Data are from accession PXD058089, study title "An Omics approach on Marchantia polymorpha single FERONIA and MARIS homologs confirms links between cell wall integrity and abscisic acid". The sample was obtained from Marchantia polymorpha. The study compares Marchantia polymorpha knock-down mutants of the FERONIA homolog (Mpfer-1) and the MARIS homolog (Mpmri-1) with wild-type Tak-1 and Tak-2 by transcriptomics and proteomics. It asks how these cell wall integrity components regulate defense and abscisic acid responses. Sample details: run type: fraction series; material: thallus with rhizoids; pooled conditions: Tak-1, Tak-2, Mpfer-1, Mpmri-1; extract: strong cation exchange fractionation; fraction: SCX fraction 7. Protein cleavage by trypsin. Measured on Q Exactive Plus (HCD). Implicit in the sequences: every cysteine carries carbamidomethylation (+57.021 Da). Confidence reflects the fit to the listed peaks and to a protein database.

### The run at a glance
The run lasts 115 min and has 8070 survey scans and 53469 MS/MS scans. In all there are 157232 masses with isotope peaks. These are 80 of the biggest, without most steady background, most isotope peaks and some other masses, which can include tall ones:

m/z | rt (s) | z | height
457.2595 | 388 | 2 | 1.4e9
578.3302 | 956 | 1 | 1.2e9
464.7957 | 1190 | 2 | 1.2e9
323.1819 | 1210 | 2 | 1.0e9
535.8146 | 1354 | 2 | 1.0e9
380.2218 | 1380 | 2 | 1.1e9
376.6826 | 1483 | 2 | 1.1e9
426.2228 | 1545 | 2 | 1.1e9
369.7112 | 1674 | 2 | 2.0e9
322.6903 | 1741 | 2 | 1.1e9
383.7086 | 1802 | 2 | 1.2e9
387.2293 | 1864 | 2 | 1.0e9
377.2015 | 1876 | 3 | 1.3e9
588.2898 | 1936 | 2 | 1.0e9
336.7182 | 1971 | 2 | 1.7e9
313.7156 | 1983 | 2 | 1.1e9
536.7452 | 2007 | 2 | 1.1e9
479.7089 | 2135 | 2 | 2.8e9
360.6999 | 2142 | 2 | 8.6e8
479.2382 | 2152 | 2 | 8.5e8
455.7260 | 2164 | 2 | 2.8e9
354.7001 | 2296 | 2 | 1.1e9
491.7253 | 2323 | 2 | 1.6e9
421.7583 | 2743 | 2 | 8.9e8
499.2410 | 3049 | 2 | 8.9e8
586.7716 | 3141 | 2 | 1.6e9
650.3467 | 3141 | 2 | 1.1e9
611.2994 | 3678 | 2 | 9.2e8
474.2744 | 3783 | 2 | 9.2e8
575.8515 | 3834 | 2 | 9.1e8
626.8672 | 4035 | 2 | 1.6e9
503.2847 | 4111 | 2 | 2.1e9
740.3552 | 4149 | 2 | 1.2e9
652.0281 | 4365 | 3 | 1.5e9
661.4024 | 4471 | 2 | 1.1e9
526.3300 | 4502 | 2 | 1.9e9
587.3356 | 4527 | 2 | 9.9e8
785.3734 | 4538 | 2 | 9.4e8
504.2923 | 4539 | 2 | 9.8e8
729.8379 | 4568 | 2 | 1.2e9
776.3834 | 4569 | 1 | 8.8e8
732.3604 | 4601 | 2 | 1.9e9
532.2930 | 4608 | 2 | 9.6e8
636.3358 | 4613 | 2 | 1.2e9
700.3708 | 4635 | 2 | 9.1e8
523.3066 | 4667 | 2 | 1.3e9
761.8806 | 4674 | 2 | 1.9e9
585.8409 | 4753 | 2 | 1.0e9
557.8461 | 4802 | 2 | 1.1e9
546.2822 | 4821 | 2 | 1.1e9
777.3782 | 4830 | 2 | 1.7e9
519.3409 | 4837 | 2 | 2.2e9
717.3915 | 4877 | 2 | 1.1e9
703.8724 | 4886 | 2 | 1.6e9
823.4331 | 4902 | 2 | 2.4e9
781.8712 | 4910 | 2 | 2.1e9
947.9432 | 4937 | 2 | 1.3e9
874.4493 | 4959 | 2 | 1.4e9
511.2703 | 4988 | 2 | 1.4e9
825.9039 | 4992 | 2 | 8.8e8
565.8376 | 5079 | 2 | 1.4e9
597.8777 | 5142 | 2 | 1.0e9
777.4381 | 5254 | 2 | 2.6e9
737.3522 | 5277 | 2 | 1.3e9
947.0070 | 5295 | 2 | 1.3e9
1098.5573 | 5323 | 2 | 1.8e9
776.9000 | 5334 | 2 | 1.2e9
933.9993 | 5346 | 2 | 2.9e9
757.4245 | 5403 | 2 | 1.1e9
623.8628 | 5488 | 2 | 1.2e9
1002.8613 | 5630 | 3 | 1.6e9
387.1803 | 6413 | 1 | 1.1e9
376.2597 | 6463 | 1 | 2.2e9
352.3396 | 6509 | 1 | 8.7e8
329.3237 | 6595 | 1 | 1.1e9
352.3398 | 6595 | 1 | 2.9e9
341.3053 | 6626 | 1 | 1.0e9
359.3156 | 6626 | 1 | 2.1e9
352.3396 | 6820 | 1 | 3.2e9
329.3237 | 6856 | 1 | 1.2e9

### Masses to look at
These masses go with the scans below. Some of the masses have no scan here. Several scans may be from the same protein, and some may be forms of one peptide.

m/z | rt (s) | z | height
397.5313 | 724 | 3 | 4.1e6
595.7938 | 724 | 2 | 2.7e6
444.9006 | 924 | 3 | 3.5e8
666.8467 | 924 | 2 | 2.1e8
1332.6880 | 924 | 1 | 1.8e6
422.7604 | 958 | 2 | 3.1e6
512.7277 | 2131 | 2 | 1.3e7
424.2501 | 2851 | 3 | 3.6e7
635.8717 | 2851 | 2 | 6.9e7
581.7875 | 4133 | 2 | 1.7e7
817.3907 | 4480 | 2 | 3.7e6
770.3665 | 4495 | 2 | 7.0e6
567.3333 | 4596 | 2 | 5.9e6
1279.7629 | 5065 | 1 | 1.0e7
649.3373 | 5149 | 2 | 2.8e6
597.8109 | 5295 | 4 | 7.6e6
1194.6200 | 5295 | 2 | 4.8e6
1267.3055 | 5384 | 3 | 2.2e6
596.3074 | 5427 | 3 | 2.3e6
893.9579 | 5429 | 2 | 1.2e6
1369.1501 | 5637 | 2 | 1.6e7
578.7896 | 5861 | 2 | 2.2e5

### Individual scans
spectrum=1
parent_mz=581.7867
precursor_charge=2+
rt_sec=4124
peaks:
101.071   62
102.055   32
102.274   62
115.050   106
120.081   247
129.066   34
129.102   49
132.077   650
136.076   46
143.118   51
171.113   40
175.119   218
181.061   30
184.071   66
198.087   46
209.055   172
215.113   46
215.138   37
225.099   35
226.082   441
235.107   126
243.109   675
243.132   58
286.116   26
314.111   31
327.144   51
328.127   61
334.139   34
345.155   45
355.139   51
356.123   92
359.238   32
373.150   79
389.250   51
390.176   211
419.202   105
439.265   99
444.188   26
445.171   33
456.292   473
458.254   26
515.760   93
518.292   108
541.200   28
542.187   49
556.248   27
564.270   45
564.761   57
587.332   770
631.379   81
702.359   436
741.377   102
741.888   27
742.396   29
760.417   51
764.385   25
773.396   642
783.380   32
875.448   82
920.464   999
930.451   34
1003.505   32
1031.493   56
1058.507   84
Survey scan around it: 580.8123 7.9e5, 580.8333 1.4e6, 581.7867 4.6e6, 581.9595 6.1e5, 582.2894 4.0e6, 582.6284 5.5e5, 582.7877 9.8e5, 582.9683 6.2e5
Candidates:
  NQFADMPALR (near certain)
Source protein: peptidylprolyl isomerase (AXG93_2899s1200, A0A176VCR8)
Annotated peaks:
175.12	y1
359.24	y3
456.29	y4
587.33	y5
702.36	y6
773.40	y7
920.46	y8
243.11	b2
390.18	b3
439.27	y4-NH3
1031.49	y9-NH3
515.76	y9-H2O++
225.10	b2-H2O
226.08	b2-NH3
373.15	b3-NH3
444.19	b4-NH3
215.11	a2
334.14	int(FAD)
101.07	immonium Q
120.08	immonium F

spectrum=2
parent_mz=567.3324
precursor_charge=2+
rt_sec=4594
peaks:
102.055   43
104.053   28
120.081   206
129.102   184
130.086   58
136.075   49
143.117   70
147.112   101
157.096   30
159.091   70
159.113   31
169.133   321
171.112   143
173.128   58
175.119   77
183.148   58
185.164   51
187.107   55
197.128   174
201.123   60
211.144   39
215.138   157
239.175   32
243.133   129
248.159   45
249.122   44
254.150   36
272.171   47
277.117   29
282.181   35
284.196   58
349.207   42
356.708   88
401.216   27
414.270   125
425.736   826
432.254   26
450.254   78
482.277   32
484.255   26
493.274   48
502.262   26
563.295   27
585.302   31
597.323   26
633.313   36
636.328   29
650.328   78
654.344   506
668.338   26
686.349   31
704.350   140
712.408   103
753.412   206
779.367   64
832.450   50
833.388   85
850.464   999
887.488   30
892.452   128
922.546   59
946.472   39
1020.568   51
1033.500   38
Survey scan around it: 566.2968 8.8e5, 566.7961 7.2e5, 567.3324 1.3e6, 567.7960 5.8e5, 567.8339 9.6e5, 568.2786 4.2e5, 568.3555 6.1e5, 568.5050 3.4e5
Candidates:
  LGIPVGFTTTK (near certain)
Source protein: U4/U6.U5 small nuclear ribonucleoprotein 27kDa protein domain-containing protein (AXG93_731s1230, A0A176VNT4)
Annotated peaks:
147.11	y1
248.16	y2
349.21	y3
450.25	y4
597.32	y5
654.34	y6
753.41	y7
850.46	y8
425.74	y8++
482.28	y9++
1020.57	y10
171.11	b2
284.20	b3
129.10	y1-H2O
130.09	y1-NH3
636.33	y6-H2O
832.45	y8-H2O
143.12	a2
157.10	int(VG)
169.13	int(PV-CO)
183.15	int(IP-CO)
197.13	int(PV)
211.14	int(IP)
249.12	int(FT)
254.15	int(PVG)
401.22	int(PVGF)
502.26	int(PVGFT)
120.08	immonium F

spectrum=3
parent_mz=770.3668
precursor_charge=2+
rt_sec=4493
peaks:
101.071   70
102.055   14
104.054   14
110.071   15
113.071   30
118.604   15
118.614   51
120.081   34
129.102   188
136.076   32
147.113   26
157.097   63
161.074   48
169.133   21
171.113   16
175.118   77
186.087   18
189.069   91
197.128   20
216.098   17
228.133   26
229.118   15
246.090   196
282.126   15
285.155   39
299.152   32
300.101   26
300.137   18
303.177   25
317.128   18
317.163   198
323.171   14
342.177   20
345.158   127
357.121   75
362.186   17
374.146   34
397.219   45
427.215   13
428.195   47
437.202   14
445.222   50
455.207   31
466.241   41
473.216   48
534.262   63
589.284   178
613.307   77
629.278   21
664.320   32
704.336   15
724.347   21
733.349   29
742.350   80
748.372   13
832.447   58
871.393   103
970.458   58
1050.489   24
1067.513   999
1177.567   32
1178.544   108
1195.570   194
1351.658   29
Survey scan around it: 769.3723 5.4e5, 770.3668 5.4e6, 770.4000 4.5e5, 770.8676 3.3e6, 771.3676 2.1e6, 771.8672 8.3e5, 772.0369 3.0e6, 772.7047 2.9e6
Candidates:
  GMGVQPVEEFYQR (near certain)
Source protein: EF-hand domain-containing protein (AXG93_2675s1220, A0A176VP49)
Annotated peaks:
175.12	y1
303.18	y2
466.24	y3
613.31	y4
742.35	y5
871.39	y6
970.46	y7
1067.51	y8
534.26	y8++
1195.57	y9
1351.66	y11
189.07	b2
246.09	b3
345.16	b4
473.22	b5
1050.49	y8-NH3
1177.57	y9-H2O
1178.54	y9-NH3
589.28	y9-H2O++
455.21	b5-H2O
161.07	a2
317.16	a4
445.22	a5
129.10	int(GV-CO)
157.10	int(GV)
169.13	int(PV-CO)
197.13	int(PV)
228.13	int(VQ)
229.12	int(VE)
285.16	int(GVQ)
101.07	immonium Q
102.06	immonium E
104.05	immonium M
120.08	immonium F
136.08	immonium Y

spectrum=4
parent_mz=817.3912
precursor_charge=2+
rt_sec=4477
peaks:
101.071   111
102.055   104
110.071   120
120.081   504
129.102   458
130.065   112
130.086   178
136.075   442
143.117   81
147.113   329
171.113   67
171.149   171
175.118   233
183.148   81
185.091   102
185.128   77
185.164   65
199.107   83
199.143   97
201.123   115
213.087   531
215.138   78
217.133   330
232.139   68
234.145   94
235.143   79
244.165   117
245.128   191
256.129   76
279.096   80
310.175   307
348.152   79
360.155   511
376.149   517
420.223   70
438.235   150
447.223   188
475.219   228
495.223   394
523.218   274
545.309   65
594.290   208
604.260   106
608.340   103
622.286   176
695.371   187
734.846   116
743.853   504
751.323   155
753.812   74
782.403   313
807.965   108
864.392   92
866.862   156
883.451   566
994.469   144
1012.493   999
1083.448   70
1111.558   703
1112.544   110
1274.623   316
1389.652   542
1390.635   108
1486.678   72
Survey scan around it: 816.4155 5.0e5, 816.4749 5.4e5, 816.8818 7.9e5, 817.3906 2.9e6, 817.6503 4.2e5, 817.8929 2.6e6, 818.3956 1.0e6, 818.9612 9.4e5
Candidates:
  FPDYVETSSGLQYK (near certain)
Source protein: peptidylprolyl isomerase (AXG93_2899s1200, A0A176VCR8)
Annotated peaks:
147.11	y1
310.18	y2
438.24	y3
608.34	y5
695.37	y6
782.40	y7
883.45	y8
1012.49	y9
1111.56	y10
1274.62	y11
1389.65	y12
743.85	y13++
245.13	b2
360.16	b3
523.22	b4
622.29	b5
751.32	b6
129.10	y1-H2O
130.09	y1-NH3
420.22	y3-H2O
734.85	y13-H2O++
217.13	a2
495.22	a4
594.29	a5
143.12	int(GL-CO)
171.11	int(GL)
185.09	int(PD-CO)
213.09	int(PD)
279.10	int(DY)
376.15	int(PDY)
475.22	int(PDYV)
604.26	int(PDYVE)
101.07	immonium Q
102.06	immonium E
120.08	immonium F
136.08	immonium Y

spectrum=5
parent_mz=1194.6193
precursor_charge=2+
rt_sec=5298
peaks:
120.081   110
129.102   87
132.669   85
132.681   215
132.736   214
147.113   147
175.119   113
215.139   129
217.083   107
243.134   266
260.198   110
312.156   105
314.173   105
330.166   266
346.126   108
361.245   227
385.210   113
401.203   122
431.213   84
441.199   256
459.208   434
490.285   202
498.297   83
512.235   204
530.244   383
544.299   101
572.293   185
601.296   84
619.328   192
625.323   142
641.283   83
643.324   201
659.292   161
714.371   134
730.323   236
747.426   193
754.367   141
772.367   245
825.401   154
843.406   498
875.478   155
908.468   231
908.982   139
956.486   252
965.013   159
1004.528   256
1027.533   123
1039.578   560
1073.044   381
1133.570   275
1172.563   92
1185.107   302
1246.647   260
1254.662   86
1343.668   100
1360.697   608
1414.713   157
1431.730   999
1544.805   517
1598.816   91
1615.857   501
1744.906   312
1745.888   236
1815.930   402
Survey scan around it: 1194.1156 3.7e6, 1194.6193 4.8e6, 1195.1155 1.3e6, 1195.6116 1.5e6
Candidates:
  IESELAEALANLEEQKEETLK selected as M+1 (near certain)
Source protein: ATP synthase subunit b', chloroplastic (AXG93_3911s1640, A0A176W4E8)
Annotated peaks:
147.11	y1
260.20	y2
361.25	y3
490.29	y4
619.33	y5
747.43	y6
875.48	y7
1004.53	y8
1133.57	y9
1246.65	y10
1360.70	y11
1431.73	y12
1544.81	y13
1615.86	y14
1744.91	y15
1815.93	y16
908.47	y16++
965.01	y17++
1073.04	y19++
243.13	b2
330.17	b3
459.21	b4
572.29	b5
643.32	b6
772.37	b7
843.41	b8
956.49	b9
1027.53	b10
1254.66	b12
129.10	y1-H2O
1343.67	y11-NH3
1414.71	y12-NH3
1598.82	y14-NH3
312.16	b3-H2O
441.20	b4-H2O
625.32	b6-H2O
754.37	b7-H2O
825.40	b8-H2O
215.14	a2
431.21	a4
544.30	a5
1185.11	prec-H2O++
217.08	int(ES)
314.17	int(ELA)
346.13	int(ESE)
385.21	int(LAEA)
401.20	int(SELA)

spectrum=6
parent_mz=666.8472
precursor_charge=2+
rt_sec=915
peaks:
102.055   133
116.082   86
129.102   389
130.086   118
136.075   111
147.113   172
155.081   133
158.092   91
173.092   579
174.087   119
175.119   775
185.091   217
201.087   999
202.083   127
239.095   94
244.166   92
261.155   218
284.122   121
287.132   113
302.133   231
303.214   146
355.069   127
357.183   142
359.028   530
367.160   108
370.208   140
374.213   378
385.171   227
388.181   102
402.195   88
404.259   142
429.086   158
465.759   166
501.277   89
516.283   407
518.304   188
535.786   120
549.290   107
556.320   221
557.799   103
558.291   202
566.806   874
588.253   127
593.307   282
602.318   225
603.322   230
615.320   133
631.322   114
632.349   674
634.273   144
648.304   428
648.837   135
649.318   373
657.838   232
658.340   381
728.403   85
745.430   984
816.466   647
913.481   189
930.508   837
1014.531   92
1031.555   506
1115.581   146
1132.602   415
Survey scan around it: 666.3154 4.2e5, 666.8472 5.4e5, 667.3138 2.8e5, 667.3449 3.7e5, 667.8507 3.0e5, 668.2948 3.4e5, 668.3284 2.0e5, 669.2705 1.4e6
Candidates:
  AETTNALNNTKR (near certain)
Source protein: ATP synthase subunit b', chloroplastic (AXG93_3911s1640, A0A176W4E8)
Annotated peaks:
175.12	y1
303.21	y2
404.26	y3
518.30	y4
632.35	y5
745.43	y6
816.47	y7
930.51	y8
465.76	y8++
1031.56	y9
516.28	y9++
1132.60	y10
566.81	y10++
631.32	y11++
201.09	b2
302.13	b3
158.09	y1-NH3
501.28	y4-NH3
615.32	y5-NH3
728.40	y6-NH3
913.48	y8-NH3
1014.53	y9-NH3
1115.58	y10-NH3
557.80	y10-H2O++
558.29	y10-NH3++
284.12	b3-H2O
385.17	b4-H2O
173.09	a2
657.84	prec-H2O++
658.34	prec-NH3++
287.13	int(TNA)
388.18	int(TTNA)
102.06	immonium E

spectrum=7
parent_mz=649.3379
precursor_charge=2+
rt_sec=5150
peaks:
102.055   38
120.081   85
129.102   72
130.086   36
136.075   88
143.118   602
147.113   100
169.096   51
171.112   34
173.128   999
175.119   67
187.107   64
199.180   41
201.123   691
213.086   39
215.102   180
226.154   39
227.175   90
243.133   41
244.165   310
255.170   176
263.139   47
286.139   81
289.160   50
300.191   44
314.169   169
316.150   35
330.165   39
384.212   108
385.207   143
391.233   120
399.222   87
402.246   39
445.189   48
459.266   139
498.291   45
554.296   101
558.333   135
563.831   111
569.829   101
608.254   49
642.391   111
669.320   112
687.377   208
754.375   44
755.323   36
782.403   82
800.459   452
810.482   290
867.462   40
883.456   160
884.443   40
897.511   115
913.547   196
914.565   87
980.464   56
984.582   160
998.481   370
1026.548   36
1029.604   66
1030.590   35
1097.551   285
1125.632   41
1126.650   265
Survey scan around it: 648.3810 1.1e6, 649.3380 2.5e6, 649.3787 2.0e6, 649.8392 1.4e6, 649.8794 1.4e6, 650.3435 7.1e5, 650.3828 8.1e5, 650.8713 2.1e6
Candidates:
  SLVDTLDYFPK (near certain)
Source protein: Glycosyl hydrolase family 88 (AXG93_2153s1000, A0A176WK29)
Annotated peaks:
147.11	y1
244.17	y2
391.23	y3
554.30	y4
669.32	y5
782.40	y6
883.46	y7
998.48	y8
1097.55	y9
201.12	b2
300.19	b3
129.10	y1-H2O
130.09	y1-NH3
226.15	y2-H2O
980.46	y8-H2O
173.13	a2
187.11	int(VD-CO)
215.10	int(VD)
316.15	int(VDT)
330.17	int(DTL)
445.19	int(DTLD)
120.08	immonium F
136.08	immonium Y

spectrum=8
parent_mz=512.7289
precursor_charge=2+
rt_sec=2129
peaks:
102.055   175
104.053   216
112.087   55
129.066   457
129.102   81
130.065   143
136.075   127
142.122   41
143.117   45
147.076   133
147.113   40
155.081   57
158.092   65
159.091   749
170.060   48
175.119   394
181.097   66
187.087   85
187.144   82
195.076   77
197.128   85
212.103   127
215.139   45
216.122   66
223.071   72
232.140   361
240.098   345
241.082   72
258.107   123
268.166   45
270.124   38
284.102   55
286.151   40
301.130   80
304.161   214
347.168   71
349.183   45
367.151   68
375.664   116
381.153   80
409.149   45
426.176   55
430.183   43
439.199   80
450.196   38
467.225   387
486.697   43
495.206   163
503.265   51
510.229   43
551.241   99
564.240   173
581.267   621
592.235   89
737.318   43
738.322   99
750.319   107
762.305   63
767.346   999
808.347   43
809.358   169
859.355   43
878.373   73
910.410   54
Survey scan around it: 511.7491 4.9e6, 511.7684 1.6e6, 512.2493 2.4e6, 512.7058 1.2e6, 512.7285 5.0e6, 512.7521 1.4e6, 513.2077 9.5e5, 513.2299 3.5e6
Candidates:
  EQWNYER (near certain)
Source protein: Glycosyl hydrolase family 88 (AXG93_2153s1000, A0A176WK29)
Annotated peaks:
175.12	y1
304.16	y2
467.23	y3
581.27	y4
767.35	y5
258.11	b2
158.09	y1-NH3
286.15	y2-H2O
450.20	y3-NH3
564.24	y4-NH3
750.32	y5-NH3
375.66	y5-NH3++
878.37	y6-NH3
439.20	y6-H2O++
240.10	b2-H2O
241.08	b2-NH3
426.18	b3-H2O
102.06	a1
301.13	int(WN)
112.09	immonium R-NH3
136.08	immonium Y
159.09	immonium W

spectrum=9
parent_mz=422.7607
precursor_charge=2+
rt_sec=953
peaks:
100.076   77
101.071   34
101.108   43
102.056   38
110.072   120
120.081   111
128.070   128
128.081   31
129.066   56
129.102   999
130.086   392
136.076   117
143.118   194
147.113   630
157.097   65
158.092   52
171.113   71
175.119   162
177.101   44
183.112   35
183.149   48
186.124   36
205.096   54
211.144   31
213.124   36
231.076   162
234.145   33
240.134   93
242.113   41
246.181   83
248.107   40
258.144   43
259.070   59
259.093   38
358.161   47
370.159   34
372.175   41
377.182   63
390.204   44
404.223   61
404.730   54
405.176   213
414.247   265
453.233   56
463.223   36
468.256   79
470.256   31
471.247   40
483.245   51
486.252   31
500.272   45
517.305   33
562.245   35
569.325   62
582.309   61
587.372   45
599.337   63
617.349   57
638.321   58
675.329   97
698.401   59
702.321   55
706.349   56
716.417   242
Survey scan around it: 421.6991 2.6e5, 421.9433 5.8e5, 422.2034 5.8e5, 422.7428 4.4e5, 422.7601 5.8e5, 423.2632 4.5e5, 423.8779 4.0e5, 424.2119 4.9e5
Candidates:
  KEELVVK (very likely)
Source protein: DEK-C domain-containing protein (AXG93_2958s1190, A0A176VFR9)
Annotated peaks:
147.11	y1
246.18	y2
587.37	y5
716.42	y6
258.14	b2
500.27	b4
599.34	b5
698.40	b6
129.10	y1-H2O
130.09	y1-NH3
240.13	b2-H2O
370.16	b3-NH3
483.25	b4-NH3
582.31	b5-NH3
101.11	a1
414.25	prec-NH3++
372.18	int(EEL)
471.25	int(EELV)
102.06	immonium E

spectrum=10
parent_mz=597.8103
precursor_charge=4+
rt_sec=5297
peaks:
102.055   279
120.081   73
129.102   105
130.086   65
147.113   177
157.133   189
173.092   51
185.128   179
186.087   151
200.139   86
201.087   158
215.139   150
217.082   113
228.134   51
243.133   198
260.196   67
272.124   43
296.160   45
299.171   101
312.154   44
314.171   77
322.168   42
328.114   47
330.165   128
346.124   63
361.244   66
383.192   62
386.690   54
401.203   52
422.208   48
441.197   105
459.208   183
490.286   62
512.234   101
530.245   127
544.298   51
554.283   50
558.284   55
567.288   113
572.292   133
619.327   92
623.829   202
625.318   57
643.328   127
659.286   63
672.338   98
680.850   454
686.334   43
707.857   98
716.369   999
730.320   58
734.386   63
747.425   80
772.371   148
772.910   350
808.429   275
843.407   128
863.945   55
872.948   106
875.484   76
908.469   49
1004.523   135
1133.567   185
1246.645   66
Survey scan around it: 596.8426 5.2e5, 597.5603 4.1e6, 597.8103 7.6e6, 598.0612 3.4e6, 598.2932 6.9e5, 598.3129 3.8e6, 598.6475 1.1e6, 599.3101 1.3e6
Candidates:
  IESELAEALANLEEQKEETLK selected as M+1 (near certain)
Source protein: ATP synthase subunit b', chloroplastic (AXG93_3911s1640, A0A176W4E8)
Annotated peaks:
147.11	y1
260.20	y2
361.24	y3
490.29	y4
619.33	y5
747.43	y6
875.48	y7
1004.52	y8
1133.57	y9
567.29	y9++
1246.65	y10
623.83	y10++
680.85	y11++
716.37	y12++
772.91	y13++
808.43	y14++
872.95	y15++
908.47	y16++
243.13	b2
330.17	b3
459.21	b4
572.29	b5
643.33	b6
772.37	b7
843.41	b8
129.10	y1-H2O
130.09	y1-NH3
558.28	y9-H2O++
672.34	y11-NH3++
707.86	y12-NH3++
863.95	y15-H2O++
312.15	b3-H2O
441.20	b4-H2O
554.28	b5-H2O
625.32	b6-H2O
215.14	a2
544.30	a5
157.13	int(LA-CO)
173.09	int(AE-CO)
185.13	int(LA)
186.09	int(AN)
200.14	int(NL-CO)
201.09	int(AE)
217.08	int(ES)
228.13	int(NL)
272.12	int(AEA)
296.16	int(ELA-H2O)
299.17	int(LAN)
314.17	int(ELA)
328.11	int(ESE-H2O)
346.12	int(ESE)
401.20	int(SELA)
102.06	immonium E

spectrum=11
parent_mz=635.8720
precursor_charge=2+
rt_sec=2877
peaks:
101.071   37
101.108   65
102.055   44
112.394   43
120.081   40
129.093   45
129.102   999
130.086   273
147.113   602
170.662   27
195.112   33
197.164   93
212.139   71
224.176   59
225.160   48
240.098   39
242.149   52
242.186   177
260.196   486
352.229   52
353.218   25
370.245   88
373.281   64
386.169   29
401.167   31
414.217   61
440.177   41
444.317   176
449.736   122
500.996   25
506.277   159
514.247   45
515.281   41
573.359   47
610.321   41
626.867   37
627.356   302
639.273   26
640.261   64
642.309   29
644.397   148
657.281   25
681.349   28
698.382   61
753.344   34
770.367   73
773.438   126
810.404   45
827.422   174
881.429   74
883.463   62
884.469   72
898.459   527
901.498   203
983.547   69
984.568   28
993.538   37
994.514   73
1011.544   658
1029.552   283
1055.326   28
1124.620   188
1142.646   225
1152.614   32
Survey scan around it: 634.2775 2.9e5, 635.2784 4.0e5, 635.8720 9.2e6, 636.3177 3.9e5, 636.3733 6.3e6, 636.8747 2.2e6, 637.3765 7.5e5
Candidates:
  KLQQEAEAIIK (near certain)
Source protein: ATP synthase subunit b', chloroplastic (AXG93_3911s1640, A0A176W4E8)
Annotated peaks:
147.11	y1
260.20	y2
373.28	y3
444.32	y4
573.36	y5
644.40	y6
773.44	y7
901.50	y8
1029.55	y9
515.28	y9++
1142.65	y10
242.19	b2
370.25	b3
698.38	b6
827.42	b7
414.22	b7++
898.46	b8
449.74	b8++
1011.54	b9
506.28	b9++
1124.62	b10
129.10	y1-H2O
130.09	y1-NH3
884.47	y8-NH3
224.18	b2-H2O
225.16	b2-NH3
353.22	b3-NH3
610.32	b5-NH3
681.35	b6-NH3
810.40	b7-NH3
881.43	b8-NH3
993.54	b9-H2O
994.51	b9-NH3
101.11	a1
983.55	a9
626.87	prec-H2O++
242.15	int(LQ)
386.17	int(QQE)
401.17	int(EAEA)
101.07	immonium Q
102.06	immonium E

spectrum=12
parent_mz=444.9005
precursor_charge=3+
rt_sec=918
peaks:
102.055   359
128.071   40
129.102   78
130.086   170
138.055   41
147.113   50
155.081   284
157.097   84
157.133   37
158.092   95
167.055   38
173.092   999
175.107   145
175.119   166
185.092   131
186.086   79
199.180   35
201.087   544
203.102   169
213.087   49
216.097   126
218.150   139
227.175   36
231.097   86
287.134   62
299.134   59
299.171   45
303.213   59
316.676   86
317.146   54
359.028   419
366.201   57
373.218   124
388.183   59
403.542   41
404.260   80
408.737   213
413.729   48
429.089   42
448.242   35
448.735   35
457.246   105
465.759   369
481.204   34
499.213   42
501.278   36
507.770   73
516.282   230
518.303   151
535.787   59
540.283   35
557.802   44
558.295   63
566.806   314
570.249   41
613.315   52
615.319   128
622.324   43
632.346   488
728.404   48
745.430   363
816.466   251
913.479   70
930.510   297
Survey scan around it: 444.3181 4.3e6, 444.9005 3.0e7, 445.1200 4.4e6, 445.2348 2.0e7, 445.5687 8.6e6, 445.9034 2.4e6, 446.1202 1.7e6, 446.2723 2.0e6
Same neutral mass as scan 6, in a different charge state and at about the same time. Recurring here: scan 6's y4, y5, y6, y7, y8, y8++, y9++ and y10++.
Candidates:
  AETTNALNNTKR (near certain)
Source protein: ATP synthase subunit b', chloroplastic (AXG93_3911s1640, A0A176W4E8)
Annotated peaks:
175.12	y1
303.21	y2
404.26	y3
518.30	y4
632.35	y5
316.68	y5++
745.43	y6
373.22	y6++
816.47	y7
408.74	y7++
930.51	y8
465.76	y8++
516.28	y9++
566.81	y10++
201.09	b2
158.09	y1-NH3
501.28	y4-NH3
615.32	y5-NH3
728.40	y6-NH3
913.48	y8-NH3
457.25	y8-NH3++
507.77	y9-NH3++
557.80	y10-H2O++
558.30	y10-NH3++
622.32	y11-H2O++
499.21	b5-H2O
570.25	b6-H2O
173.09	a2
175.11	int(TT-CO)
185.09	int(TT-H2O)
186.09	int(NA)
203.10	int(TT)
213.09	int(ET-H2O)
216.10	int(TN)
231.10	int(ET)
287.13	int(TNA)
299.13	int(TTN-H2O)
299.17	int(NAL)
317.15	int(TTN)
388.18	int(TTNA)
102.06	immonium E

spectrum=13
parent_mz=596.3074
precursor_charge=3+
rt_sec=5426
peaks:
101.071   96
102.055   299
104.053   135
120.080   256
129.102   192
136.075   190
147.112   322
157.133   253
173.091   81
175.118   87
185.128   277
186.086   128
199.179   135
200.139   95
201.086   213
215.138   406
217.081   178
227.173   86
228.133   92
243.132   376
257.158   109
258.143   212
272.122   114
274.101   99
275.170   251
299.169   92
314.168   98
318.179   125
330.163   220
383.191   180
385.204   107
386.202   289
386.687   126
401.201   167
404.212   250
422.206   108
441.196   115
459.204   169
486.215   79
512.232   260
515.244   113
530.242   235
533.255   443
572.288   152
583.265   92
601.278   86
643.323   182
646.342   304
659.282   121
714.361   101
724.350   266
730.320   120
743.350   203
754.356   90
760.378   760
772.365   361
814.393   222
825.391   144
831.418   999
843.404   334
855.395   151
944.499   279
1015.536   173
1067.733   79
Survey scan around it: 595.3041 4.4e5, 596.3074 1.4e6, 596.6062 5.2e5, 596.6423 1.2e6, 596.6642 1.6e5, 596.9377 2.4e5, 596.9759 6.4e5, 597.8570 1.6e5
Candidates:
  IESELAEALANLEEQK (near certain)
Source protein: ATP synthase subunit b', chloroplastic (AXG93_3911s1640, A0A176W4E8)
Annotated peaks:
147.11	y1
275.17	y2
404.21	y3
533.26	y4
646.34	y5
760.38	y6
831.42	y7
944.50	y8
1015.54	y9
243.13	b2
330.16	b3
459.20	b4
572.29	b5
643.32	b6
772.37	b7
843.40	b8
129.10	y1-H2O
257.16	y2-H2O
258.14	y2-NH3
386.20	y3-H2O
515.24	y4-H2O
743.35	y6-NH3
814.39	y7-NH3
441.20	b4-H2O
754.36	b7-H2O
825.39	b8-H2O
215.14	a2
157.13	int(LA-CO)
173.09	int(AE-CO)
185.13	int(LA)
186.09	int(AN)
200.14	int(NL-CO)
201.09	int(AE)
217.08	int(ES)
228.13	int(NL)
272.12	int(AEA)
299.17	int(LAN)
314.17	int(ELA)
385.20	int(LAEA)
401.20	int(SELA)
486.22	int(NLEE)
101.07	immonium Q
102.06	immonium E

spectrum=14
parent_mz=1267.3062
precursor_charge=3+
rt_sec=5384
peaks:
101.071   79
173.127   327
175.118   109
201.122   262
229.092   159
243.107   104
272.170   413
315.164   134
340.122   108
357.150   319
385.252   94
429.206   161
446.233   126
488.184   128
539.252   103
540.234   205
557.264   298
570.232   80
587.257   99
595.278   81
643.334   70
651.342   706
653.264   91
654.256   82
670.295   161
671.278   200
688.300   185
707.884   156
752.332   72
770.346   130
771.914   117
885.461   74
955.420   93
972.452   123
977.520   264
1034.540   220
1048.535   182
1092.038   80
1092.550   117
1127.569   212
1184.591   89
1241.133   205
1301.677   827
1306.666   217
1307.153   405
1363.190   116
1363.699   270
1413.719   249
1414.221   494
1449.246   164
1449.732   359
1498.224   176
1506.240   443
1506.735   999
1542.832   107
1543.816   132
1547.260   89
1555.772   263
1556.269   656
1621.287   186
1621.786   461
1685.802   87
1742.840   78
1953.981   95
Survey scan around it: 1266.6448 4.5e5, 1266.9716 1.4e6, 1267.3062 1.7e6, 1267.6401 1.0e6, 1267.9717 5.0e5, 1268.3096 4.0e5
Candidates:
  TLEQDQEAIRTDIAVQ(+0.98)TGIVMDIARTLGMEDLPR (long shot)
  TLEQDQEAIRTDIAVQTGIVMDIARTLGMEDLPR selected as M+1 (long shot)
A deamidated peptide is hard to tell from a heavier isotope of the unmodified one.
Source protein: RING-type E3 ubiquitin transferase (AXG93_4876s1120, A0A176WDT8), if the peptide is right
Annotated peaks for the leading candidate:
175.12	y1
272.17	y2
385.25	y3
315.16	y5++
587.26	b5
1184.59	b10
1092.04	b20++
1307.15	b24++
570.23	b5-NH3
101.07	immonium Q

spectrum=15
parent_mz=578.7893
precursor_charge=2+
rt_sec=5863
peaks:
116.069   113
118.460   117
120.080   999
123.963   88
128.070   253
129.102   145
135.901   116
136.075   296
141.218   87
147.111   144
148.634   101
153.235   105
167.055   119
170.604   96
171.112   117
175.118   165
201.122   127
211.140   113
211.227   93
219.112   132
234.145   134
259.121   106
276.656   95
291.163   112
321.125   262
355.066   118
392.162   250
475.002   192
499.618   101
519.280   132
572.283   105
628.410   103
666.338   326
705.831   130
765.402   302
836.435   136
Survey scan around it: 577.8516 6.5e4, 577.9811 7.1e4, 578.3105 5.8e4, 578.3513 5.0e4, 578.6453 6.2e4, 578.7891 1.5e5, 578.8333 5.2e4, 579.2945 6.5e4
Candidates:
  (+42.01)-MFAVFVEGSK (near certain)
Source protein: Uncharacterized protein (AXG93_1713s1100, A0A176VQZ3)
Annotated peaks:
147.11	y1
234.15	y2
291.16	y3
519.28	y5
666.34	y6
765.40	y7
836.44	y8
321.13	b2
392.16	b3
129.10	y1-H2O
171.11	int(AV)
219.11	int(FA)
120.08	immonium F

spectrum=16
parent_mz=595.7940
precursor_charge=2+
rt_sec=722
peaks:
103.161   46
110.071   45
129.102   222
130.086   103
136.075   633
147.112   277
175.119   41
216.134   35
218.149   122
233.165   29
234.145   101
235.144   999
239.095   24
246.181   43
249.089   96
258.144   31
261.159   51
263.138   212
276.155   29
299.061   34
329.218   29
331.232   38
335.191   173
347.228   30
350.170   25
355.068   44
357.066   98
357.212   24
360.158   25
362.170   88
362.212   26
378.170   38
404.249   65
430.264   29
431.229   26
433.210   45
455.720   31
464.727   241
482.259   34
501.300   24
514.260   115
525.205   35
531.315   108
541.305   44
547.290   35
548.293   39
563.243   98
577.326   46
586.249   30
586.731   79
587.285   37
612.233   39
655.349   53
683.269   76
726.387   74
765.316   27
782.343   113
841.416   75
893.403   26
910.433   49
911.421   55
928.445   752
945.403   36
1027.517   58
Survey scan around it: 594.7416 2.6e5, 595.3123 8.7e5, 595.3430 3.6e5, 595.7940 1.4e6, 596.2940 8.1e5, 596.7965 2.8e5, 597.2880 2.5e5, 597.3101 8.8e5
Candidates:
  YVSDANHSAVK (near certain)
Source protein: U4/U6.U5 small nuclear ribonucleoprotein 27kDa protein domain-containing protein (AXG93_731s1230, A0A176VNT4)
Annotated peaks:
147.11	y1
246.18	y2
404.25	y4
541.31	y5
655.35	y6
726.39	y7
841.42	y8
928.45	y9
464.73	y9++
1027.52	y10
514.26	y10++
263.14	b2
350.17	b3
945.40	b9
129.10	y1-H2O
130.09	y1-NH3
910.43	y9-H2O
911.42	y9-NH3
455.72	y9-H2O++
235.14	a2
258.14	int(SAV)
110.07	immonium H
136.08	immonium Y

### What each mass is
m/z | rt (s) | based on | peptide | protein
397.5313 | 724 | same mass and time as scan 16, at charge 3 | YVSDANHSAVK | U4/U6.U5 small nuclear ribonucleoprotein 27kDa protein domain-containing protein (A0A176VNT4)
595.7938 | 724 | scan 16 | YVSDANHSAVK | U4/U6.U5 small nuclear ribonucleoprotein 27kDa protein domain-containing protein (A0A176VNT4)
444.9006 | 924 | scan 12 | AETTNALNNTKR | ATP synthase subunit b', chloroplastic (A0A176W4E8)
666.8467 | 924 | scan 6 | AETTNALNNTKR | ATP synthase subunit b', chloroplastic (A0A176W4E8)
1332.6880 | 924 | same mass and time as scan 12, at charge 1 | AETTNALNNTKR | ATP synthase subunit b', chloroplastic (A0A176W4E8)
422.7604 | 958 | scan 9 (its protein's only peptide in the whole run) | KEELVVK | DEK-C domain-containing protein (A0A176VFR9) (rests on one peptide)
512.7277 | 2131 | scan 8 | EQWNYER | Glycosyl hydrolase family 88 (A0A176WK29)
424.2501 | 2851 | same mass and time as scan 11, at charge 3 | KLQQEAEAIIK | ATP synthase subunit b', chloroplastic (A0A176W4E8)
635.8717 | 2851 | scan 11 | KLQQEAEAIIK | ATP synthase subunit b', chloroplastic (A0A176W4E8)
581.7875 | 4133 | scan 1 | NQFADMPALR | peptidylprolyl isomerase (A0A176VCR8)
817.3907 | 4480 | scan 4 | FPDYVETSSGLQYK | peptidylprolyl isomerase (A0A176VCR8)
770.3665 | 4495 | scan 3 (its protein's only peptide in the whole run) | GMGVQPVEEFYQR | EF-hand domain-containing protein (A0A176VP49) (rests on one peptide)
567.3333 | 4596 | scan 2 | LGIPVGFTTTK | U4/U6.U5 small nuclear ribonucleoprotein 27kDa protein domain-containing protein (A0A176VNT4)
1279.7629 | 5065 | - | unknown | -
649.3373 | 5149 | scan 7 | SLVDTLDYFPK | Glycosyl hydrolase family 88 (A0A176WK29)
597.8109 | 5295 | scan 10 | IESELAEALANLEEQKEETLK selected as M+1 | ATP synthase subunit b', chloroplastic (A0A176W4E8)
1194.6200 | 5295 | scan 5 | IESELAEALANLEEQKEETLK selected as M+1 | ATP synthase subunit b', chloroplastic (A0A176W4E8)
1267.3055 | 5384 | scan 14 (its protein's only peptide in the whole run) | TLEQDQEAIRTDIAVQ(+0.98)TGIVMDIARTLGMEDLPR (only a guess) | RING-type E3 ubiquitin transferase (A0A176WDT8), if the peptide is right (rests on one peptide)
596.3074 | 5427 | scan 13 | IESELAEALANLEEQK | ATP synthase subunit b', chloroplastic (A0A176W4E8)
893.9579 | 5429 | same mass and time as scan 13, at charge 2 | IESELAEALANLEEQK | ATP synthase subunit b', chloroplastic (A0A176W4E8)
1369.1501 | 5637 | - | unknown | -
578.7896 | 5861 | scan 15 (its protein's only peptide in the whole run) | (+42.01)-MFAVFVEGSK | Uncharacterized protein (A0A176VQZ3) (rests on one peptide)

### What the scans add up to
- Scans 1 and 4: 2 peptides of peptidylprolyl isomerase (AXG93_2899s1200, A0A176VCR8). These scans cover residues 138-147 and 158-171 of its 306 residues.
- Scans 2 and 16: 2 peptides of U4/U6.U5 small nuclear ribonucleoprotein 27kDa protein domain-containing protein (AXG93_731s1230, A0A176VNT4). These scans cover residues 276-286 and 289-299 of its 326 residues.
- Scans 5, 6, 10, 11, 12 and 13: 4 peptides of ATP synthase subunit b', chloroplastic (AXG93_3911s1640, A0A176W4E8). These scans cover residues 244-254, 258-269 and 286-306 of its 328 residues.
- Scans 7 and 8: 2 peptides of Glycosyl hydrolase family 88 (AXG93_2153s1000, A0A176WK29). These scans cover residues 105-111 and 292-302 of its 445 residues.